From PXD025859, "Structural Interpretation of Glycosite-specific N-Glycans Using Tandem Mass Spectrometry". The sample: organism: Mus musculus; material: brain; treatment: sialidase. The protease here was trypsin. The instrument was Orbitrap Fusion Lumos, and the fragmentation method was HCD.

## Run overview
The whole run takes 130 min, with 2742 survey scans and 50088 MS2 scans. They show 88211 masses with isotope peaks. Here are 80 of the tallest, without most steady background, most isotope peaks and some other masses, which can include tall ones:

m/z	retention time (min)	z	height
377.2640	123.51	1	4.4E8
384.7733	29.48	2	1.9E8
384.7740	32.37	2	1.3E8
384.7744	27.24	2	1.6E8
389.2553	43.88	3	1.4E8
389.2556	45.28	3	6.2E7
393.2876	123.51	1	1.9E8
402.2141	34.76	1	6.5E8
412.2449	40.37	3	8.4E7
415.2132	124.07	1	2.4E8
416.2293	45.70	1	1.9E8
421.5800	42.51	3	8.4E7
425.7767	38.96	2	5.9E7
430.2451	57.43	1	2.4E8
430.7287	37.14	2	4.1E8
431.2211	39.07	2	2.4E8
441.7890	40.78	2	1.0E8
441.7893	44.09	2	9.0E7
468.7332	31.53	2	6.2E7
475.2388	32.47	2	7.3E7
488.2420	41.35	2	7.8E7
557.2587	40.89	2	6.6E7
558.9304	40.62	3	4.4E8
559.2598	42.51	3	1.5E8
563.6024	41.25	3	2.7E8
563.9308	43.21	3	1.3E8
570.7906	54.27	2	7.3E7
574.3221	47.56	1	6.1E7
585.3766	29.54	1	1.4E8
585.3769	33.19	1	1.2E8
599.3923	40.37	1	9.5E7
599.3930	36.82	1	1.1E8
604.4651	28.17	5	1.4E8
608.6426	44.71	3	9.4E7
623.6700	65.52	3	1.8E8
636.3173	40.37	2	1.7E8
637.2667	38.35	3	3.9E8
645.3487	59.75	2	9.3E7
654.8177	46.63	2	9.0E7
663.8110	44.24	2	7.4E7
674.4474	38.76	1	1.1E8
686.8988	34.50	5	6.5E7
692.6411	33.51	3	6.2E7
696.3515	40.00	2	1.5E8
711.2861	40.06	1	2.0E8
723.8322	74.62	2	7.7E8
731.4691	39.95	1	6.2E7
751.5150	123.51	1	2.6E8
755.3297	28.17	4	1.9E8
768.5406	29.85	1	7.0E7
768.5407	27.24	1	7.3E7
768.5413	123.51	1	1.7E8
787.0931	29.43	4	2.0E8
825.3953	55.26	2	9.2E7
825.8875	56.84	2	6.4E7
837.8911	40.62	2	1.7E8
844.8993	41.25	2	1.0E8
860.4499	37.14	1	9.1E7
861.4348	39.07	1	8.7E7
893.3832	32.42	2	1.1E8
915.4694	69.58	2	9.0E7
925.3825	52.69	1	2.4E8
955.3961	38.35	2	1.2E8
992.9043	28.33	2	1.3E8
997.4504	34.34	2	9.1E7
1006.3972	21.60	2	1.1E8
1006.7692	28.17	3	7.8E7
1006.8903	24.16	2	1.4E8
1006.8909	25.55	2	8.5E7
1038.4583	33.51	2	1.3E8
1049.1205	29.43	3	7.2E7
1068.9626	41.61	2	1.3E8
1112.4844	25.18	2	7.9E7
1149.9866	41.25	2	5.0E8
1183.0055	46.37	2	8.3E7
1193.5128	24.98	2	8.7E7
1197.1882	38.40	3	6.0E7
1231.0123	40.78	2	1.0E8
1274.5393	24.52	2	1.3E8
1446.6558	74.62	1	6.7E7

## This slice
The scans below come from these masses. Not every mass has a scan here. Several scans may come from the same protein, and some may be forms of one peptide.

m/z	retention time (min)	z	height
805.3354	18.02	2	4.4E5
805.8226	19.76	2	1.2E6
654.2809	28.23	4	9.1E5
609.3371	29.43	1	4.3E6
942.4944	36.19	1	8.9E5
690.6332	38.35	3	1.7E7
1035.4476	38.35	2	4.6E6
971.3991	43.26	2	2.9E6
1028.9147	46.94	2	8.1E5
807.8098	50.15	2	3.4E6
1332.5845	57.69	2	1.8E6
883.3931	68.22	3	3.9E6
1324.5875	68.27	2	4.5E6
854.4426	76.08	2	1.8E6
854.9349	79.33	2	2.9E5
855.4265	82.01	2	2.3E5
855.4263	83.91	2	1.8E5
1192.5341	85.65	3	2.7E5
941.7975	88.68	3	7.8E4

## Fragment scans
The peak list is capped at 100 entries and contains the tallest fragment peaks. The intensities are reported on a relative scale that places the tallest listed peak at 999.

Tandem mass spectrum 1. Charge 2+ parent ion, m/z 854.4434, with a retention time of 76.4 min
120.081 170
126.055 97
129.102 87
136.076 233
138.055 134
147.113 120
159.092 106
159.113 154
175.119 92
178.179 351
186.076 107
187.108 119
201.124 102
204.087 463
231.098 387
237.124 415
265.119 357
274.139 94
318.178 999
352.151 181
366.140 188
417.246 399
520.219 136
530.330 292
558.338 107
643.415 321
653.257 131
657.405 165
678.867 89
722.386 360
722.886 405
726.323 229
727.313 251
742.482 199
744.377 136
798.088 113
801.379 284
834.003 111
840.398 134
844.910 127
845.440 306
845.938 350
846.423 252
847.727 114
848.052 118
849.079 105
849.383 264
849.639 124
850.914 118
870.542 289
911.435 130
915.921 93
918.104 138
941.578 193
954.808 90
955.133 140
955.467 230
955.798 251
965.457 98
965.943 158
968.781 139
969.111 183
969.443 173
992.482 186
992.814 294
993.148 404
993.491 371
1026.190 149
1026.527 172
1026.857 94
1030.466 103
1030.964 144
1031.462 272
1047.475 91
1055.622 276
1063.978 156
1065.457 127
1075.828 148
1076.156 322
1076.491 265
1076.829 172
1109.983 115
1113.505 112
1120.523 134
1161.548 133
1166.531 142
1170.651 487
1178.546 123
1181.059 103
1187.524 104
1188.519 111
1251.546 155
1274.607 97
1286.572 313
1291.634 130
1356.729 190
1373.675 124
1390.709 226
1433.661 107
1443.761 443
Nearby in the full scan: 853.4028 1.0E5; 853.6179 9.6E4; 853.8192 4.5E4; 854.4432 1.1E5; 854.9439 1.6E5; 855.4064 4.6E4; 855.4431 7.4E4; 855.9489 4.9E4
Annotation:
y1-H2O	129.10
immonium Y	136.08
y1	147.11
immonium W	159.09
a2	237.12
b2	265.12
y3	318.18
b3	352.15
y4	417.25
b4-H2O	520.22
y5	530.33
y6	643.42
b5	653.26
y12^2+	678.87
y13^2+	722.39
y13^2+ isotope	722.89
y7	742.48
parent-H2O^2+	845.44
parent-H2O^2+ isotope	845.94
y8	870.54
y9	941.58
y10	1055.62
b9	1065.46
y11	1170.65
b10	1178.55
b11-NH3	1274.61
b11	1291.63
y12	1356.73
b12-NH3	1373.68
b12	1390.71
y13	1443.76
Proposed sequence: TYSWDNAQVILVGNK - 50% / TYSWDNAQVLLVGNK - 50%

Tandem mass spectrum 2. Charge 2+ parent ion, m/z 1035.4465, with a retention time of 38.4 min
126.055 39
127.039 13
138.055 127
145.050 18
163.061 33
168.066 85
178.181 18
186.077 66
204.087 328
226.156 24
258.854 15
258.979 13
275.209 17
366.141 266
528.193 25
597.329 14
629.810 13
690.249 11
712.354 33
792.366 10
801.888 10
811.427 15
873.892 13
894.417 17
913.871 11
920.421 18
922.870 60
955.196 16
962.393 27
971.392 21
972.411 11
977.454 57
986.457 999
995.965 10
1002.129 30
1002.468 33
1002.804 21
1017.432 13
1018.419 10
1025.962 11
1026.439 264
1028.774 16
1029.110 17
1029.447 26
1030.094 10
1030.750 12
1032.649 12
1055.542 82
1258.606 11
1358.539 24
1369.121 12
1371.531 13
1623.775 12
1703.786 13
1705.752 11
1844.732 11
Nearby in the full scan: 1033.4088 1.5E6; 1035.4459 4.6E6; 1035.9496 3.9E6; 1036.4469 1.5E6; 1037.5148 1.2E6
Annotation:
b2	226.16
y2	275.21
b5	597.33
b6	712.35
b7	811.43
y15-H3PO4^2+	873.89
y15-H2O^2+	913.87
y7	920.42
y15^2+	922.87
b16^2+	962.39
y16^2+	971.39
parent-H3PO4^2+	986.46
b9-H2O	1017.43
b9-NH3	1018.42
parent-H2O^2+	1026.44
y11	1358.54
y15	1844.73
Proposed sequence: KPEIEDVGS(ph)DEEEEEKK - 80%

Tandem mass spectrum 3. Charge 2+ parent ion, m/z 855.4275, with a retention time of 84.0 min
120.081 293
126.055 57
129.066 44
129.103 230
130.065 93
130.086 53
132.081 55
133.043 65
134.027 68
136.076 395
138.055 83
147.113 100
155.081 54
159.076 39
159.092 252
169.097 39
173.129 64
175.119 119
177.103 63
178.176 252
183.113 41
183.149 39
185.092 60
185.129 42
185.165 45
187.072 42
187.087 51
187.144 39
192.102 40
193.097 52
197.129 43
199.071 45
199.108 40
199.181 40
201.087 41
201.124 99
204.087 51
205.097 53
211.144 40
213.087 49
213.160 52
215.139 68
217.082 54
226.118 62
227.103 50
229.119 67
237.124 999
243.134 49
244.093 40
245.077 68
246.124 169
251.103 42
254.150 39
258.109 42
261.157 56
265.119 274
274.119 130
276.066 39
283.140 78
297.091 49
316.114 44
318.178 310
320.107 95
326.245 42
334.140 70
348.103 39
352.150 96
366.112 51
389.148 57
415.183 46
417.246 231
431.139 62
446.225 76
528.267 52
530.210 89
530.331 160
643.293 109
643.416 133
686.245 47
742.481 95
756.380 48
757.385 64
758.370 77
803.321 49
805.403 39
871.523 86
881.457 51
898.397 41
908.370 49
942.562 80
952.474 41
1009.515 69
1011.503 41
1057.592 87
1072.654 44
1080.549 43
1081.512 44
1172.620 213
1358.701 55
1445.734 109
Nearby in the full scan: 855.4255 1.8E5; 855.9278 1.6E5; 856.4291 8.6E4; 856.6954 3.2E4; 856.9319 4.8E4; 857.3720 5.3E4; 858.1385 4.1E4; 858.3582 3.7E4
Annotation:
y1-H2O	129.10
y1-NH3	130.09
immonium Y	136.08
y1	147.11
N(deam)A-CO internal	159.08
immonium W	159.09
VI-CO internal	185.17
N(deam)A internal	187.07
AQ(deam) internal	201.09
Q(deam)V-CO internal	201.12
VI internal	213.16
Q(deam)V internal	229.12
a2	237.12
SW-CO internal	246.12
YS internal	251.10
y2	261.16
b2	265.12
SW internal	274.12
N(deam)AQ(deam) internal	316.11
y3	318.18
VIL internal	326.25
b3-H2O	334.14
b3	352.15
SWD internal	389.15
N(deam)AQ(deam)V internal	415.18
y4	417.25
DN(deam)AQ(deam) internal	431.14
y5	530.33
y6	643.42
y7	742.48
y8	871.52
y9	942.56
y10	1057.59
y11	1172.62
y12	1358.70
y13	1445.73
Proposed sequence: TYSWDN(deam)AQ(deam)VILVGNK - 50% / TYSWDN(deam)AQ(deam)VLLVGNK - 50%

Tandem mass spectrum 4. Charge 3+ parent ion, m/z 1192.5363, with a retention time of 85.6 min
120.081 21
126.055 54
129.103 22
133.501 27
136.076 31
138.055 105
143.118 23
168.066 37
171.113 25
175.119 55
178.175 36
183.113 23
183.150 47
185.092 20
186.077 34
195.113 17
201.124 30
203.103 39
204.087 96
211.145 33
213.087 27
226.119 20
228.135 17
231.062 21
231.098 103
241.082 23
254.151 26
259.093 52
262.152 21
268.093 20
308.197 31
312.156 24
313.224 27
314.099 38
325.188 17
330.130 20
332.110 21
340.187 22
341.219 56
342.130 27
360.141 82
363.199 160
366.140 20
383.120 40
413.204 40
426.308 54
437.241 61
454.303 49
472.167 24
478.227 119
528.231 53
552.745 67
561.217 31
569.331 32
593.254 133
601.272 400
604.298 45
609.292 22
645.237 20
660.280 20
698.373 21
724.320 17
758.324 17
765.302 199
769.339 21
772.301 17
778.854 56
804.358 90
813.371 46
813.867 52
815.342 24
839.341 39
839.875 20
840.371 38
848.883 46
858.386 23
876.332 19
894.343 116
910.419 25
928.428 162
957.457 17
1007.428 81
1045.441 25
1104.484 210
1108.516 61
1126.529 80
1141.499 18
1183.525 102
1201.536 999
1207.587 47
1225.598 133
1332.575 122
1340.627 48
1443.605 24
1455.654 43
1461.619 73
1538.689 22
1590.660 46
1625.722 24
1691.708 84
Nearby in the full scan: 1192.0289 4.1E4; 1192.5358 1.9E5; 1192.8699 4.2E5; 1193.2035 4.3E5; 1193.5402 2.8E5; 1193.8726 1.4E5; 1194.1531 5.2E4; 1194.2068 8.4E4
Annotation:
a2	143.12
b2	171.11
y1	175.12
TV-H2O internal	183.11
PL-CO internal	183.15
DP-CO internal	185.09
PP internal	195.11
TV internal	201.12
TE-CO internal	203.10
PL internal	211.15
DP internal	213.09
GLG internal	228.14
DD internal	231.06
TE internal	231.10
EE-H2O internal	241.08
EE internal	259.09
y2	262.15
PPL internal	308.20
a4	313.22
DDT-H2O internal	314.10
VDD internal	330.13
DDT internal	332.11
PLE internal	340.19
b4	341.22
TEE-H2O internal	342.13
TEE internal	360.14
y3	363.20
DPTV internal	413.20
a5	426.31
PPLE internal	437.24
b5	454.30
y4	478.23
PTVDD internal	528.23
y10^2+	552.75
b6	569.33
y5	593.25
y11^2+	601.27
PPLEGD internal	609.29
b7	698.37
y7	765.30
y8-H2O	876.33
y8	894.34
b9-H2O	910.42
b9	928.43
y9	1007.43
y10	1104.48
b11-H2O	1108.52
b11	1126.53
y11-H2O	1183.53
y11	1201.54
b12-H2O	1207.59
b12	1225.60
y12	1332.58
b13	1340.63
y13-H2O	1443.61
b14	1455.65
y13	1461.62
b15-H2O	1538.69
y14	1590.66
b16-H2O	1625.72
y15	1691.71
Proposed sequence: LGLGIDEDDPTVDDTSAAVTEEMPPLEGDDDTSR - 99%

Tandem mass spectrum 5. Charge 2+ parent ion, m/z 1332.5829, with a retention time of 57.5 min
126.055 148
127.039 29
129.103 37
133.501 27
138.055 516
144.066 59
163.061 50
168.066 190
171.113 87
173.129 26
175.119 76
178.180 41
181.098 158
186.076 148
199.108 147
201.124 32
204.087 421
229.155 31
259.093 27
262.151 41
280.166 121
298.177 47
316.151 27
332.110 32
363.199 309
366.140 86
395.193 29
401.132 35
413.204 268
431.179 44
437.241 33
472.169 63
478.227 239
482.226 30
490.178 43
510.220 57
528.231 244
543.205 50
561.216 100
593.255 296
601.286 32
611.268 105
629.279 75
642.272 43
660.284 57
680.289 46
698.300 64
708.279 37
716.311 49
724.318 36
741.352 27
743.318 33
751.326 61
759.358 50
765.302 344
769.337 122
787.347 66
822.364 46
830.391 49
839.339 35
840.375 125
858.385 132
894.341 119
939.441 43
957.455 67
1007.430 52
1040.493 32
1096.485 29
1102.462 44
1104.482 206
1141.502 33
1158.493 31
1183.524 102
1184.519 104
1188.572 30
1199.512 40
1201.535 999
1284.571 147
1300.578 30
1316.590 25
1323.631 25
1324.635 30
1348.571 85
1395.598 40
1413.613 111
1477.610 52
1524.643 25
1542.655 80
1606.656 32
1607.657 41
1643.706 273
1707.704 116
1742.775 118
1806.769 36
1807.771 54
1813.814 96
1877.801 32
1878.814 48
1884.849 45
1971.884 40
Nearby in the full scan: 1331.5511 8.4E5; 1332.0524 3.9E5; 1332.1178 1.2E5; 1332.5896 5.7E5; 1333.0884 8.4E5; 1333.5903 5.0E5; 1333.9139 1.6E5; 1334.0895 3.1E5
Compared with scan 4, this peptide measures about 911.44 Da lighter. Recurring here: that scan's y3, y4, y5, y7, y8, y9, y10 and y11.
Annotation:
a2	171.11
TV-CO internal	173.13
y1	175.12
b2-H2O	181.10
b2	199.11
TV internal	201.12
EE internal	259.09
y2	262.15
b3-H2O	280.17
b3	298.18
TVD internal	316.15
DDT internal	332.11
y3	363.20
b4-H2O	395.19
b4	413.20
TVDD internal	431.18
PPLE internal	437.24
y4	478.23
b5-H2O	510.22
b5	528.23
y5	593.26
a6	601.29
b6-H2O	611.27
b6	629.28
b7-H2O	698.30
y6	708.28
b7	716.31
a8	759.36
y7	765.30
b8-H2O	769.34
b8	787.35
a9	830.39
b9-H2O	840.38
b9	858.39
y8	894.34
b10-H2O	939.44
b10	957.46
y9	1007.43
b11-H2O	1040.49
y10	1104.48
y11-H2O	1183.52
y11-NH3	1184.52
y11	1201.54
y12-CH4SO	1284.57
parent-CH4SO^2+	1300.58
b13	1316.59
y12	1348.57
y13-CH4SO	1413.61
y13	1477.61
b15-H2O	1542.66
y14	1606.66
y14 isotope	1607.66
y15-CH4SO	1643.71
y15	1707.70
y16-CH4SO	1742.78
y16	1806.77
y16 isotope	1807.77
y17-CH4SO	1813.81
y17	1877.80
y17 isotope	1878.81
y18-CH4SO	1884.85
y19-CH4SO	1971.88
Proposed sequence: PTVDDTSAAVTEEM(ox)PPLEGDDDTSR - 99%

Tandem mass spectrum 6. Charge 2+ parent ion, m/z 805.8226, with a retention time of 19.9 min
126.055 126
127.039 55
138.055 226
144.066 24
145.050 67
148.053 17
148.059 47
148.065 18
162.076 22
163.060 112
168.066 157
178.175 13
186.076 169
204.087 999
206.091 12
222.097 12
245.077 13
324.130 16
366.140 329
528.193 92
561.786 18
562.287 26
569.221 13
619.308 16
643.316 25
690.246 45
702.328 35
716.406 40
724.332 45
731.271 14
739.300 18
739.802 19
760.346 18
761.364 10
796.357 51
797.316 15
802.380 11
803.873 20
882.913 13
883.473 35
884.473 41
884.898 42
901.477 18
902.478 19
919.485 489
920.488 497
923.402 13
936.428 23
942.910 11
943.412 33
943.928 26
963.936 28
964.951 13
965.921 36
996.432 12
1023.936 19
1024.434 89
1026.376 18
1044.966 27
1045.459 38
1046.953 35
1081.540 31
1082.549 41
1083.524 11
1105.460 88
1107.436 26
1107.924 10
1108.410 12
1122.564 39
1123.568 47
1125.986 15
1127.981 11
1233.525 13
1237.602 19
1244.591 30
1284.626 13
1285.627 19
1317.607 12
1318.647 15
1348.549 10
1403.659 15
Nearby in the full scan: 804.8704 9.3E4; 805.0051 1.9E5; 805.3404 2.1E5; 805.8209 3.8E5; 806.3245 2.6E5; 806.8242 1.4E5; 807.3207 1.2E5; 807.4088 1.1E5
Annotation:
y2-H2O	245.08
b13^2+	739.30
b13^2+ isotope	739.80
b7	760.35
parent-NH3^2+	797.32
b11	1233.53
b12	1348.55
Proposed sequence: KNTGTEETNEEDEN(deam) - 40%

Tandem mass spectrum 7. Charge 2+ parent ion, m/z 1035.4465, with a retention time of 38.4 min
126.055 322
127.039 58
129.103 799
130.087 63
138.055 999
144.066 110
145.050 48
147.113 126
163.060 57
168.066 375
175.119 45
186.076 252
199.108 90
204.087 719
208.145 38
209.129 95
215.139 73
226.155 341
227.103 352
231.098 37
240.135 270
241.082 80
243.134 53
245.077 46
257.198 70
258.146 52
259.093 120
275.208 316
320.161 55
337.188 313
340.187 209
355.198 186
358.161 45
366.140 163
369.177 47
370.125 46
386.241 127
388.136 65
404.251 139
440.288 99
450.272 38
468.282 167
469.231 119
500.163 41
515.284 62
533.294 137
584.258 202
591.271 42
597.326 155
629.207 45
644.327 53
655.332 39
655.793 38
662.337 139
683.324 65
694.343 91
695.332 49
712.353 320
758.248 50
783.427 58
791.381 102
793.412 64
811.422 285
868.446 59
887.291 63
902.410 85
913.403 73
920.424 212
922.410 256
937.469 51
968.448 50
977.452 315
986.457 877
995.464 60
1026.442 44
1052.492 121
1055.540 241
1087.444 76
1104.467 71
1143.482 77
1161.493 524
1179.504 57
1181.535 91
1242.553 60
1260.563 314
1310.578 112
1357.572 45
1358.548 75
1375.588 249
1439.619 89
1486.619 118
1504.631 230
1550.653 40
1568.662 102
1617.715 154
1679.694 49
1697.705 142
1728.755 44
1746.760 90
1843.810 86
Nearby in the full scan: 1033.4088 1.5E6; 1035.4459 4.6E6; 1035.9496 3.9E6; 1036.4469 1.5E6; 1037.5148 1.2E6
Annotation:
y1-H2O	129.10
y1-NH3	130.09
y1	147.11
PE-CO internal	199.11
b2-H2O	208.15
b2-NH3	209.13
EI-CO internal	215.14
b2	226.16
PE internal	227.10
EE-CO internal	231.10
EK-H2O internal	240.14
EE-H2O internal	241.08
EI internal	243.13
ED internal	245.08
y2-H2O	257.20
EK internal	258.15
EE internal	259.09
y2	275.21
b3-H2O	337.19
PEI internal	340.19
b3	355.20
IED internal	358.16
EEE-H2O internal	370.13
y3-H2O	386.24
EEE internal	388.14
y3	404.25
a4	440.29
b4-H2O	450.27
b4	468.28
b9-H3PO4^2+	469.23
y4-H2O	515.28
y4	533.29
PEIED internal	584.26
b11-H3PO4^2+	591.27
b5	597.33
y5-H2O	644.33
b12-H3PO4^2+	655.79
y5	662.34
PEIEDV internal	683.32
b6-H2O	694.34
b6-NH3	695.33
b6	712.35
a7	783.43
y6	791.38
b7-H2O	793.41
b7	811.42
b8	868.45
y7-H2O	902.41
b16-H3PO4^2+	913.40
y7	920.42
y16-H3PO4^2+	922.41
b9-H3PO4	937.47
parent-H3PO4^2+	986.46
parent-H2O^2+	1026.44
b10-H3PO4	1052.49
y9-H3PO4	1104.47
y10-H3PO4	1161.49
b11-H3PO4	1181.54
y11-H3PO4	1260.56
b12-H3PO4	1310.58
y11	1358.55
y12-H3PO4	1375.59
b13-H3PO4	1439.62
y13-H3PO4	1504.63
b14-H3PO4	1568.66
y14-H3PO4	1617.72
b15-H3PO4	1697.71
y15-H3PO4	1746.76
y16-H3PO4	1843.81
Proposed sequence: KPEIEDVGS(ph)DEEEEEKK - 99%

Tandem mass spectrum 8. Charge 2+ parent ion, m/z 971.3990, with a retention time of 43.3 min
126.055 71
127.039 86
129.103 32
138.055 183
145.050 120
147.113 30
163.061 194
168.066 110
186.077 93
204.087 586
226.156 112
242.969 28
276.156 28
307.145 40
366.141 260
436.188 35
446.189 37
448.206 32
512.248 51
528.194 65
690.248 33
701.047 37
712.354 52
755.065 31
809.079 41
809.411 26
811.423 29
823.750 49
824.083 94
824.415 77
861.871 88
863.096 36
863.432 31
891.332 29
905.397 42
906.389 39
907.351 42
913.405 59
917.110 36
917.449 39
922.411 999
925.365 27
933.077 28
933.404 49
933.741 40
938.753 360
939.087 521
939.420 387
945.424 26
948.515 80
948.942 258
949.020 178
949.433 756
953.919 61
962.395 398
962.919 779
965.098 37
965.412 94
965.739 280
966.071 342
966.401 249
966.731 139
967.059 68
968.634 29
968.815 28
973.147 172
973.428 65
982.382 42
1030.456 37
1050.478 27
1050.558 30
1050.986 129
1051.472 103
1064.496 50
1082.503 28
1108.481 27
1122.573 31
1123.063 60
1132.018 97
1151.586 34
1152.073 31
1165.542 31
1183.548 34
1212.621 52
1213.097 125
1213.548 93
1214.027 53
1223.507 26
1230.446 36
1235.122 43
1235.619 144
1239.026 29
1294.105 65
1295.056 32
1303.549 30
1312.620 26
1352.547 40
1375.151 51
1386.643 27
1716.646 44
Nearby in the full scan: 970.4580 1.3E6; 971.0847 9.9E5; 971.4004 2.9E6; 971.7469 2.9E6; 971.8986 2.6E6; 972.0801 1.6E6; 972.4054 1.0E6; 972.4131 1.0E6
Annotation: nothing assigned
Proposed sequence: unknown

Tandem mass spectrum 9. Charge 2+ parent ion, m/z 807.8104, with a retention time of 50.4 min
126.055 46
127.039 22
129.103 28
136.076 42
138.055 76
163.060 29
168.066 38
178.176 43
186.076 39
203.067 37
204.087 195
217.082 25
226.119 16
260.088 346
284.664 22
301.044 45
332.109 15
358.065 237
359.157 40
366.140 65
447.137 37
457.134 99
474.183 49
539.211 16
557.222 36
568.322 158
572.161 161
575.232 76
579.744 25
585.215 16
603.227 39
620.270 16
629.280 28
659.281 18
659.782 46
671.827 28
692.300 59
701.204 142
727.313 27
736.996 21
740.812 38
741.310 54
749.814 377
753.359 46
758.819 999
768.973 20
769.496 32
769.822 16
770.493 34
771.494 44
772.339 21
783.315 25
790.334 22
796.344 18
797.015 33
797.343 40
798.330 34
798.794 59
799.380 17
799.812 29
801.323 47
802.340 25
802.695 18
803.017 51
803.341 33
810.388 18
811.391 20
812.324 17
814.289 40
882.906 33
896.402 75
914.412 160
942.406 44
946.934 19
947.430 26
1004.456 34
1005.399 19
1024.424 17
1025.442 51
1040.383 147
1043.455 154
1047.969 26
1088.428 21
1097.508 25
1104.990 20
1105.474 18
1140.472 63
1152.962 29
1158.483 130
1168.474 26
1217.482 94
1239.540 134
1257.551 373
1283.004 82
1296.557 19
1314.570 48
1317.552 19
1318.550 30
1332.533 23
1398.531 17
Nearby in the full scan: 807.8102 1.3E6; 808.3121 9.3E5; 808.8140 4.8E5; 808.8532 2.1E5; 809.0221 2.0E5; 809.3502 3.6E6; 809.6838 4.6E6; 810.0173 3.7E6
Annotation:
y2-H3PO4	203.07
b2	217.08
y3-H3PO4	260.09
y2	301.04
b3	332.11
y3	358.07
y4-H3PO4	359.16
b4	447.14
y4	457.13
y5-H3PO4	474.18
b5-H2O	557.22
y5	572.16
b5	575.23
b10^2+	579.74
y6-H3PO4	603.23
b11-H2O^2+	620.27
b11^2+	629.28
b13-H3PO4^2+	692.30
y6	701.20
parent-H3PO4^2+	758.82
b7-H2O	783.32
b7	801.32
y7	814.29
b8-H2O	896.40
b8	914.41
y9-H3PO4	942.41
b9-H2O	1025.44
y9	1040.38
b9	1043.46
b10-H2O	1140.47
b10	1158.48
y10	1168.47
b11-H2O	1239.54
b11	1257.55
b12-H2O	1296.56
b12	1314.57
y12	1398.53
Proposed sequence: ESDDKPEIEDVGS(ph)D - 99%

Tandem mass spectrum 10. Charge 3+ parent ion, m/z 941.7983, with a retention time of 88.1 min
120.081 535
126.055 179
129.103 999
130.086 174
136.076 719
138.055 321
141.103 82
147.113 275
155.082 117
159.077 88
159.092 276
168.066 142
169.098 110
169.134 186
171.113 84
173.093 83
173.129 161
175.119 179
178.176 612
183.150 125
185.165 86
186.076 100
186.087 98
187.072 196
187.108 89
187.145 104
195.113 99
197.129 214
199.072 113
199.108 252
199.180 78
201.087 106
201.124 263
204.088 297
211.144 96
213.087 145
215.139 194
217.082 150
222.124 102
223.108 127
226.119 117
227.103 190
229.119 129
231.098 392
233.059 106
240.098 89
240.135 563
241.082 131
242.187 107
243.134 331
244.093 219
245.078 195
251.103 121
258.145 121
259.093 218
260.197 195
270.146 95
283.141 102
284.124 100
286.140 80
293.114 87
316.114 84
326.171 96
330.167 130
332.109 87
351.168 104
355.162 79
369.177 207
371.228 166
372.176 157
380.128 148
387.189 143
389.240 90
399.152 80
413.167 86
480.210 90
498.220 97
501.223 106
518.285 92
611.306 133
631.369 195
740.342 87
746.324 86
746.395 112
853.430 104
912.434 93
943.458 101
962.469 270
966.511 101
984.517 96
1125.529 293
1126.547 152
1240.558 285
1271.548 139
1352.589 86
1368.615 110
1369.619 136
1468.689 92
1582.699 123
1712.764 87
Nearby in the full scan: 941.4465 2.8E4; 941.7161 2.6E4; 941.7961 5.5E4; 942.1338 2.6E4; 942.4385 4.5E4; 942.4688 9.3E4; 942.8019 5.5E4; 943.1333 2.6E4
Annotation:
y1-H2O	129.10
y1-NH3	130.09
immonium Y	136.08
y1	147.11
b2-H2O	240.14
y2-H2O	242.19
b2	258.15
y2	260.20
SED internal	332.11
b3-H2O	369.18
y3-H2O	371.23
EEL internal	372.18
b3	387.19
y3	389.24
b4-H2O	498.22
EELE internal	501.22
y4	518.29
b5-H2O	611.31
y5	631.37
b6-H2O	740.34
y6	746.40
b7-H2O	853.43
y8	962.47
b8-H2O	966.51
b8	984.52
y9	1125.53
y10	1240.56
y11	1368.62
y11 isotope	1369.62
y13	1582.70
Proposed sequence: EKEELELLKEDVQDYSEDLQ(deam)EIK - 99%

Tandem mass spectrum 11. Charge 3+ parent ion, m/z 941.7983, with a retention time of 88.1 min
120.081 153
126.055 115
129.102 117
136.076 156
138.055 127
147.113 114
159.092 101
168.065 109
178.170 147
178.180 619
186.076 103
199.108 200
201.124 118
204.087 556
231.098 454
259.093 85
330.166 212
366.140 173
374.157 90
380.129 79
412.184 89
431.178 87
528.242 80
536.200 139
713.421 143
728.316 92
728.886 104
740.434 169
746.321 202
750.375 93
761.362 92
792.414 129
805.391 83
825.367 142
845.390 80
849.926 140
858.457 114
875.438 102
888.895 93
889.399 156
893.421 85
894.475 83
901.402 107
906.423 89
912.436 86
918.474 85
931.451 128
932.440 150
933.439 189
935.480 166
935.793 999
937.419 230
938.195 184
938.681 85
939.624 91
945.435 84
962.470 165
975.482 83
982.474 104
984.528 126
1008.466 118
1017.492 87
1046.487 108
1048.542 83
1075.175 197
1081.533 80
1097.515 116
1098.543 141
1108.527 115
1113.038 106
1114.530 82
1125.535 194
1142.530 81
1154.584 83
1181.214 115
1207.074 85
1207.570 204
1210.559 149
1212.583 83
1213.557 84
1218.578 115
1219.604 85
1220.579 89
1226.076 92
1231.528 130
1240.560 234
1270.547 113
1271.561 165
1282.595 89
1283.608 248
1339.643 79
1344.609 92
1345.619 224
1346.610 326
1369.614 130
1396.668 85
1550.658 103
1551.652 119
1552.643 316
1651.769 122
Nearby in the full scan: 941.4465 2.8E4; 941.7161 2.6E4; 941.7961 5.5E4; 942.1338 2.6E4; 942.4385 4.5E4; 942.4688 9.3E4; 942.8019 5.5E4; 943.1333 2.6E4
The same precursor as scan 10 and at about the same time. The peaks in common include scan 10's b8, y1, y8, y9 and y10.
Annotation:
y1-H2O	129.10
immonium Y	136.08
y1	147.11
b13^2+	792.41
b14^2+	849.93
y7	875.44
b15^2+	931.45
parent-H2O^3+	935.79
y8-NH3	945.44
y8	962.47
b8	984.53
y9	1125.54
y19^2+	1154.58
y10	1240.56
b21^2+	1282.60
Proposed sequence: EKEELELLKEDVQDYSEDLQ(deam)EIK - 80%

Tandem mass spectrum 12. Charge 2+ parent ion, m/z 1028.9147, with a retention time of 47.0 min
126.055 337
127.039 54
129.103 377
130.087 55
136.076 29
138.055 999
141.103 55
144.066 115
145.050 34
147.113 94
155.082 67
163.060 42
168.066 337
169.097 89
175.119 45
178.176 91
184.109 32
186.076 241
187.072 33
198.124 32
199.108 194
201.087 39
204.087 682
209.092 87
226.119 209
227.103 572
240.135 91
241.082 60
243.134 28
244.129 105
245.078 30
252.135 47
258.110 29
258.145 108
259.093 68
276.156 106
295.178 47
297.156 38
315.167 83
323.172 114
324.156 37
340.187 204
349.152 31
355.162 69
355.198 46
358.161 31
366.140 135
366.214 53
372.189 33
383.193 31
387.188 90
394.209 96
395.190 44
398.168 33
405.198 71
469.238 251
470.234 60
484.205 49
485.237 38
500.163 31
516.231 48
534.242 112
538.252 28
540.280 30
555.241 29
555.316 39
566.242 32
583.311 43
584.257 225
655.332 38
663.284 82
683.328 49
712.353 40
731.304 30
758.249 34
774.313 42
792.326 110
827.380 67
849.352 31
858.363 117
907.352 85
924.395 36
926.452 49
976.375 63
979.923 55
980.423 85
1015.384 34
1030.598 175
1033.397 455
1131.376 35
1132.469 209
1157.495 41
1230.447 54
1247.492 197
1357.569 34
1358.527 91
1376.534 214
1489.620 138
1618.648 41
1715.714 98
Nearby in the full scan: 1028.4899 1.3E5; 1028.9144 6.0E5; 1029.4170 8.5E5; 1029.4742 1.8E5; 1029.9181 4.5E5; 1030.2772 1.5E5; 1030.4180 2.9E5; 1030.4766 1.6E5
Annotation:
y1-H2O	129.10
y1-NH3	130.09
y1	147.11
b2-H2O	226.12
b2-NH3	227.10
b2	244.13
y2-H2O	258.15
y2	276.16
b3-H2O	323.17
b3-NH3	324.16
PEI internal	340.19
KPE internal	355.20
IED internal	358.16
y3-H2O	387.19
y3	405.20
y4-H2O	516.23
y4	534.24
a5	555.32
b5	583.31
b11-H3PO4^2+	584.26
y5	663.28
PEIEDV internal	683.33
b6	712.35
y6-H2O	774.31
y6	792.33
b7	827.38
y15-H3PO4^2+	858.36
y7	907.35
b8	926.45
y8-H3PO4	976.38
parent-H3PO4^2+	979.92
parent-H3PO4^2+ isotope	980.42
y9-H3PO4	1033.40
y9	1131.38
y10	1230.45
b11-H2O	1247.49
b12-H2O	1376.53
y13-H3PO4	1489.62
y15-H3PO4	1715.71
Proposed sequence: DKPEIEDVGS(ph)DEEEEEK - 99%

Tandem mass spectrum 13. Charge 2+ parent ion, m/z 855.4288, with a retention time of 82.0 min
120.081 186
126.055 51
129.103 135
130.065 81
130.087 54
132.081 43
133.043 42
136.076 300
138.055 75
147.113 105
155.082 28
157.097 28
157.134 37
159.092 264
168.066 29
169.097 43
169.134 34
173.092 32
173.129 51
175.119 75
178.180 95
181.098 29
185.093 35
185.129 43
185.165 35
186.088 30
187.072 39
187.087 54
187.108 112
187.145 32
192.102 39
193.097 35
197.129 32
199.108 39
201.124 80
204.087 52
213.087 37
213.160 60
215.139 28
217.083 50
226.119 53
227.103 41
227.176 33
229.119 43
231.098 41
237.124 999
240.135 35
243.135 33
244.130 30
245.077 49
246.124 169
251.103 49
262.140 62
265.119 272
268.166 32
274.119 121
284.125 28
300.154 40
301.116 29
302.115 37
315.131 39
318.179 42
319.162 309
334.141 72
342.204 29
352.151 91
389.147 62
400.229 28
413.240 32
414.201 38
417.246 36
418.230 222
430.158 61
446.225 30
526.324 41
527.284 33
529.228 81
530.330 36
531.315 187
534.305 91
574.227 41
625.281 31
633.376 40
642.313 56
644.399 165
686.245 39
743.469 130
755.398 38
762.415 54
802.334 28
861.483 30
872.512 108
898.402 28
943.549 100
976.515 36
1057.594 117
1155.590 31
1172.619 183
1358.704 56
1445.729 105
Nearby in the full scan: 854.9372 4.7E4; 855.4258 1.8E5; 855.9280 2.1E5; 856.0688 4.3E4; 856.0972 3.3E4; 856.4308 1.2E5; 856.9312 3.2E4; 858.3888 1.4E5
Annotation:
y1-H2O	129.10
y1-NH3	130.09
immonium Y	136.08
y1	147.11
VG internal	157.10
immonium W	159.09
VI-CO internal	185.17
NA internal	186.09
Q(deam)V-CO internal	201.12
VI internal	213.16
IL internal	227.18
Q(deam)V internal	229.12
a2	237.12
y2-H2O	244.13
SW-CO internal	246.12
YS internal	251.10
y2	262.14
b2	265.12
SW internal	274.12
AQ(deam)V internal	300.15
DNA internal	301.12
WD internal	302.12
NAQ(deam) internal	315.13
y3	319.16
b3-H2O	334.14
Q(deam)VI internal	342.20
b3	352.15
SWD internal	389.15
AQ(deam)VI internal	413.24
NAQ(deam)V internal	414.20
y4	418.23
DNAQ(deam) internal	430.16
y5	531.32
y6	644.40
y7	743.47
y8	872.51
y9	943.55
y10	1057.59
y11-NH3	1155.59
y11	1172.62
y12	1358.70
y13	1445.73
Proposed sequence: TYSWDNAQ(deam)VILVGN(deam)K - 50% / TYSWDNAQ(deam)VLLVGN(deam)K - 50%

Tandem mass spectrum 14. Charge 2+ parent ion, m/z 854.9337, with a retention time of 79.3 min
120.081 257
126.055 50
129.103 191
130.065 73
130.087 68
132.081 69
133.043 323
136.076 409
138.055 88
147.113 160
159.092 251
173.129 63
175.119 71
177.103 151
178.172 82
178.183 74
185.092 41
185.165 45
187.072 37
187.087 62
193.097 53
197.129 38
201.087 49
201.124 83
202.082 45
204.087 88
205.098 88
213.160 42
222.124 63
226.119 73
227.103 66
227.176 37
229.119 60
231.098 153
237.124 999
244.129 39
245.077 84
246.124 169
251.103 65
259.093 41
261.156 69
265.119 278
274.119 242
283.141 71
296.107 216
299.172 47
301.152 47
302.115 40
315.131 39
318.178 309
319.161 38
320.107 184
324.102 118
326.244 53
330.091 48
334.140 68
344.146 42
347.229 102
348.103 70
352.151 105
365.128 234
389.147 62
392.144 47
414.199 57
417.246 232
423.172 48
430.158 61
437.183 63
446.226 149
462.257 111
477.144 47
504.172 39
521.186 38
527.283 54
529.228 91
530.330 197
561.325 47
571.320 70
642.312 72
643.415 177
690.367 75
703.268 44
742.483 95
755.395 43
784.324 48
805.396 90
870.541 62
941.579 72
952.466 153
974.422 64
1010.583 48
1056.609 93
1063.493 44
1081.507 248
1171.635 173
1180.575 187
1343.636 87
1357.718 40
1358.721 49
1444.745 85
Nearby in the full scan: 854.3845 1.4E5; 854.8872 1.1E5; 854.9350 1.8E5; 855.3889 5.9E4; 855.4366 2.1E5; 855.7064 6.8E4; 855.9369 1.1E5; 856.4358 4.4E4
Annotation:
y1-H2O	129.10
y1-NH3	130.09
immonium Y	136.08
y1	147.11
immonium W	159.09
a2	237.12
y2-NH3	244.13
y2	261.16
b2	265.12
AQV internal	299.17
y3-NH3	301.15
N(deam)AQ internal	315.13
y3	318.18
VIL internal	326.24
b3-H2O	334.14
b3	352.15
SWD internal	389.15
N(deam)AQV internal	414.20
y4	417.25
DN(deam)AQ internal	430.16
YSW internal	437.18
SWDN(deam) internal	504.17
y5	530.33
y6	643.42
y7	742.48
y8	870.54
y9	941.58
y10	1056.61
y11	1171.64
y12	1357.72
y12 isotope	1358.72
y13	1444.75
Proposed sequence: TYSWDN(deam)AQVILVGNK - 50% / TYSWDN(deam)AQVLLVGNK - 50%

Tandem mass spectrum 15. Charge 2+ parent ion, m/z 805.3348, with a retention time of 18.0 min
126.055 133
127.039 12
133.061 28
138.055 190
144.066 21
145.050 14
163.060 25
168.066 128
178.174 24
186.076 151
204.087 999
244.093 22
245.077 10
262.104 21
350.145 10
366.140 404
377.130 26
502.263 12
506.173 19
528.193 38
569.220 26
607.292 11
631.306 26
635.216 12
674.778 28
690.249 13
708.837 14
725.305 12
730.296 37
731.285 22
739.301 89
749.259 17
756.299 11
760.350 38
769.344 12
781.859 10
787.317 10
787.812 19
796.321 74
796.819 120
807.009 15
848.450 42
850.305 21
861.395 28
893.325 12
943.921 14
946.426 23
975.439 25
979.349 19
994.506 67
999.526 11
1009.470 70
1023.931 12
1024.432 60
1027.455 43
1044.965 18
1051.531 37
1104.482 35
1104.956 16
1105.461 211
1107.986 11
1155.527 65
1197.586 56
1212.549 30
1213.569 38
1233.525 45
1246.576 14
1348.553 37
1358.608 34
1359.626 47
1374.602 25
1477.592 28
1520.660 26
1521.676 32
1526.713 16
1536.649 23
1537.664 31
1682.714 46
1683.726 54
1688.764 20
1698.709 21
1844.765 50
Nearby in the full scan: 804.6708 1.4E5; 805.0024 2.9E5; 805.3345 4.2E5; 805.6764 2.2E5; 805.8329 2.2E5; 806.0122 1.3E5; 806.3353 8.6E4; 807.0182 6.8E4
Annotation:
y1	133.06
y2-H2O	244.09
y2-NH3	245.08
y2	262.10
y3	377.13
b5	502.26
y4	506.17
b6	631.31
y5	635.22
b12^2+	674.78
b13-H2O^2+	730.30
b13^2+	739.30
y6	749.26
b7	760.35
parent-H2O^2+	796.32
parent-NH3^2+	796.82
y7	850.31
b8	861.40
b9	975.44
y8	979.35
b10	1104.48
b11	1233.53
b12	1348.55
b13	1477.59
Proposed sequence: KNTGTEETNEEDEN - 90%

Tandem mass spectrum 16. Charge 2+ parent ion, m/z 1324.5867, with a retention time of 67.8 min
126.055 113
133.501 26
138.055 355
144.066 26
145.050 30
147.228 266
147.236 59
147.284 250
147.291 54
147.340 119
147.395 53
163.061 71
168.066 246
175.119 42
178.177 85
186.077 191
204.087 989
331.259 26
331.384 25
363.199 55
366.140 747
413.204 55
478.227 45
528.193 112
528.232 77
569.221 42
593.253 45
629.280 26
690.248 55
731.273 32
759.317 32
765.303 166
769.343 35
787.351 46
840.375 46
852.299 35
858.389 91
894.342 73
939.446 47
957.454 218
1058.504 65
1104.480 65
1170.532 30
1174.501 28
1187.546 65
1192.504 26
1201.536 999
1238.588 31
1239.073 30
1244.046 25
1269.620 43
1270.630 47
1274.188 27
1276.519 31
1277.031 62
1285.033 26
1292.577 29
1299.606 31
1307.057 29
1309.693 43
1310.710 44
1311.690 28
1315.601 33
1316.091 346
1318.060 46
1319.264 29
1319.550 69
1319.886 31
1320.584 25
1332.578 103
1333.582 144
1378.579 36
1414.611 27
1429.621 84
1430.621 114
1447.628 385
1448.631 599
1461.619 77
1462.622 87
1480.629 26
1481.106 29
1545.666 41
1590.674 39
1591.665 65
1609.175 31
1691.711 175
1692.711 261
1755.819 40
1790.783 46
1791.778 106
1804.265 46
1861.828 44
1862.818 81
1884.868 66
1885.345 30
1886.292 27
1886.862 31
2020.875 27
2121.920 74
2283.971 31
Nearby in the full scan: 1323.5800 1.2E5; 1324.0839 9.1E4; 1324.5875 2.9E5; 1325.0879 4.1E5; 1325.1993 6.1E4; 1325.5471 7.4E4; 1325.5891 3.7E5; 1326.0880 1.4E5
Relative to scan 5, the neutral mass is about 15.99 Da lighter. Shared peaks include scan 5's y1, y3, y4, y5, y7, y8, y10 and y11. Moved by the same mass: scan 5's y12 to 1332.58, y13 to 1461.62, y14 to 1590.67, y15 to 1691.71, y16 to 1790.78.
Annotation:
y1	175.12
y3	363.20
b4	413.20
y4	478.23
b5	528.23
y5	593.25
b6	629.28
y7	765.30
b8-H2O	769.34
b8	787.35
b9-H2O	840.38
b9	858.39
y8	894.34
b10-H2O	939.45
b10	957.45
b11	1058.50
y10	1104.48
b12	1187.55
y11	1201.54
y12	1332.58
y12 isotope	1333.58
b14-H2O	1429.62
b14-H2O isotope	1430.62
b14	1447.63
b14 isotope	1448.63
y13	1461.62
y13 isotope	1462.62
y14	1590.67
y14 isotope	1591.67
y15	1691.71
y15 isotope	1692.71
y16	1790.78
y17	1861.83
y17 isotope	1862.82
Proposed sequence: PTVDDTSAAVTEEMPPLEGDDDTSR - 99%

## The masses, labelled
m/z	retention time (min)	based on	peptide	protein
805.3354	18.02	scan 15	KNTGTEETNEEDEN	Gucy1b1
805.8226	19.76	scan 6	KNTGTEETNEEDEN(deam) (only a guess)	Gucy1b1, if the peptide is right
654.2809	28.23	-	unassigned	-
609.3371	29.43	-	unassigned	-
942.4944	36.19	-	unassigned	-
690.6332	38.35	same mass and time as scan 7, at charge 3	KPEIEDVGS(ph)DEEEEEKK	Hsp90aa1
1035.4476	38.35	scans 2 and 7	KPEIEDVGS(ph)DEEEEEKK	Hsp90aa1
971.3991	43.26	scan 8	unassigned	-
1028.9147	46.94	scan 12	DKPEIEDVGS(ph)DEEEEEK	Hsp90aa1
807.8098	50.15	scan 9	ESDDKPEIEDVGS(ph)D	Hsp90aa1
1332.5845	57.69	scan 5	PTVDDTSAAVTEEM(ox)PPLEGDDDTSR	Hsp90aa1
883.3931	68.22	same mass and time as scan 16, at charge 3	PTVDDTSAAVTEEMPPLEGDDDTSR	Hsp90aa1
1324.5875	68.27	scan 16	PTVDDTSAAVTEEMPPLEGDDDTSR	Hsp90aa1
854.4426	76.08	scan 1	TYSWDNAQVILVGNK (I or L uncertain)	Rab3a (or a close relative)
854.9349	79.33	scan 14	TYSWDN(deam)AQVILVGNK (I or L uncertain)	Rab3a (or a close relative)
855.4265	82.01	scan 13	TYSWDNAQ(deam)VILVGN(deam)K (I or L uncertain)	Rab3a (or a close relative)
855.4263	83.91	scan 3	TYSWDN(deam)AQ(deam)VILVGNK (I or L uncertain)	Rab3a (or a close relative)
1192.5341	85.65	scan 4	LGLGIDEDDPTVDDTSAAVTEEMPPLEGDDDTSR	Hsp90aa1
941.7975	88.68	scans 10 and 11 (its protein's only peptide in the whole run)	EKEELELLKEDVQDYSEDLQ(deam)EIK	Letm1 (rests on one peptide)

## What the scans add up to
- Scans 4, 5, 7, 9, 12 and 16: 5 peptides of Heat shock protein HSP 90-alpha (Hsp90aa1, P07901). These scans cover residues 251-271 and 695-728 of its 733 residues. Scan 2 may belong here too.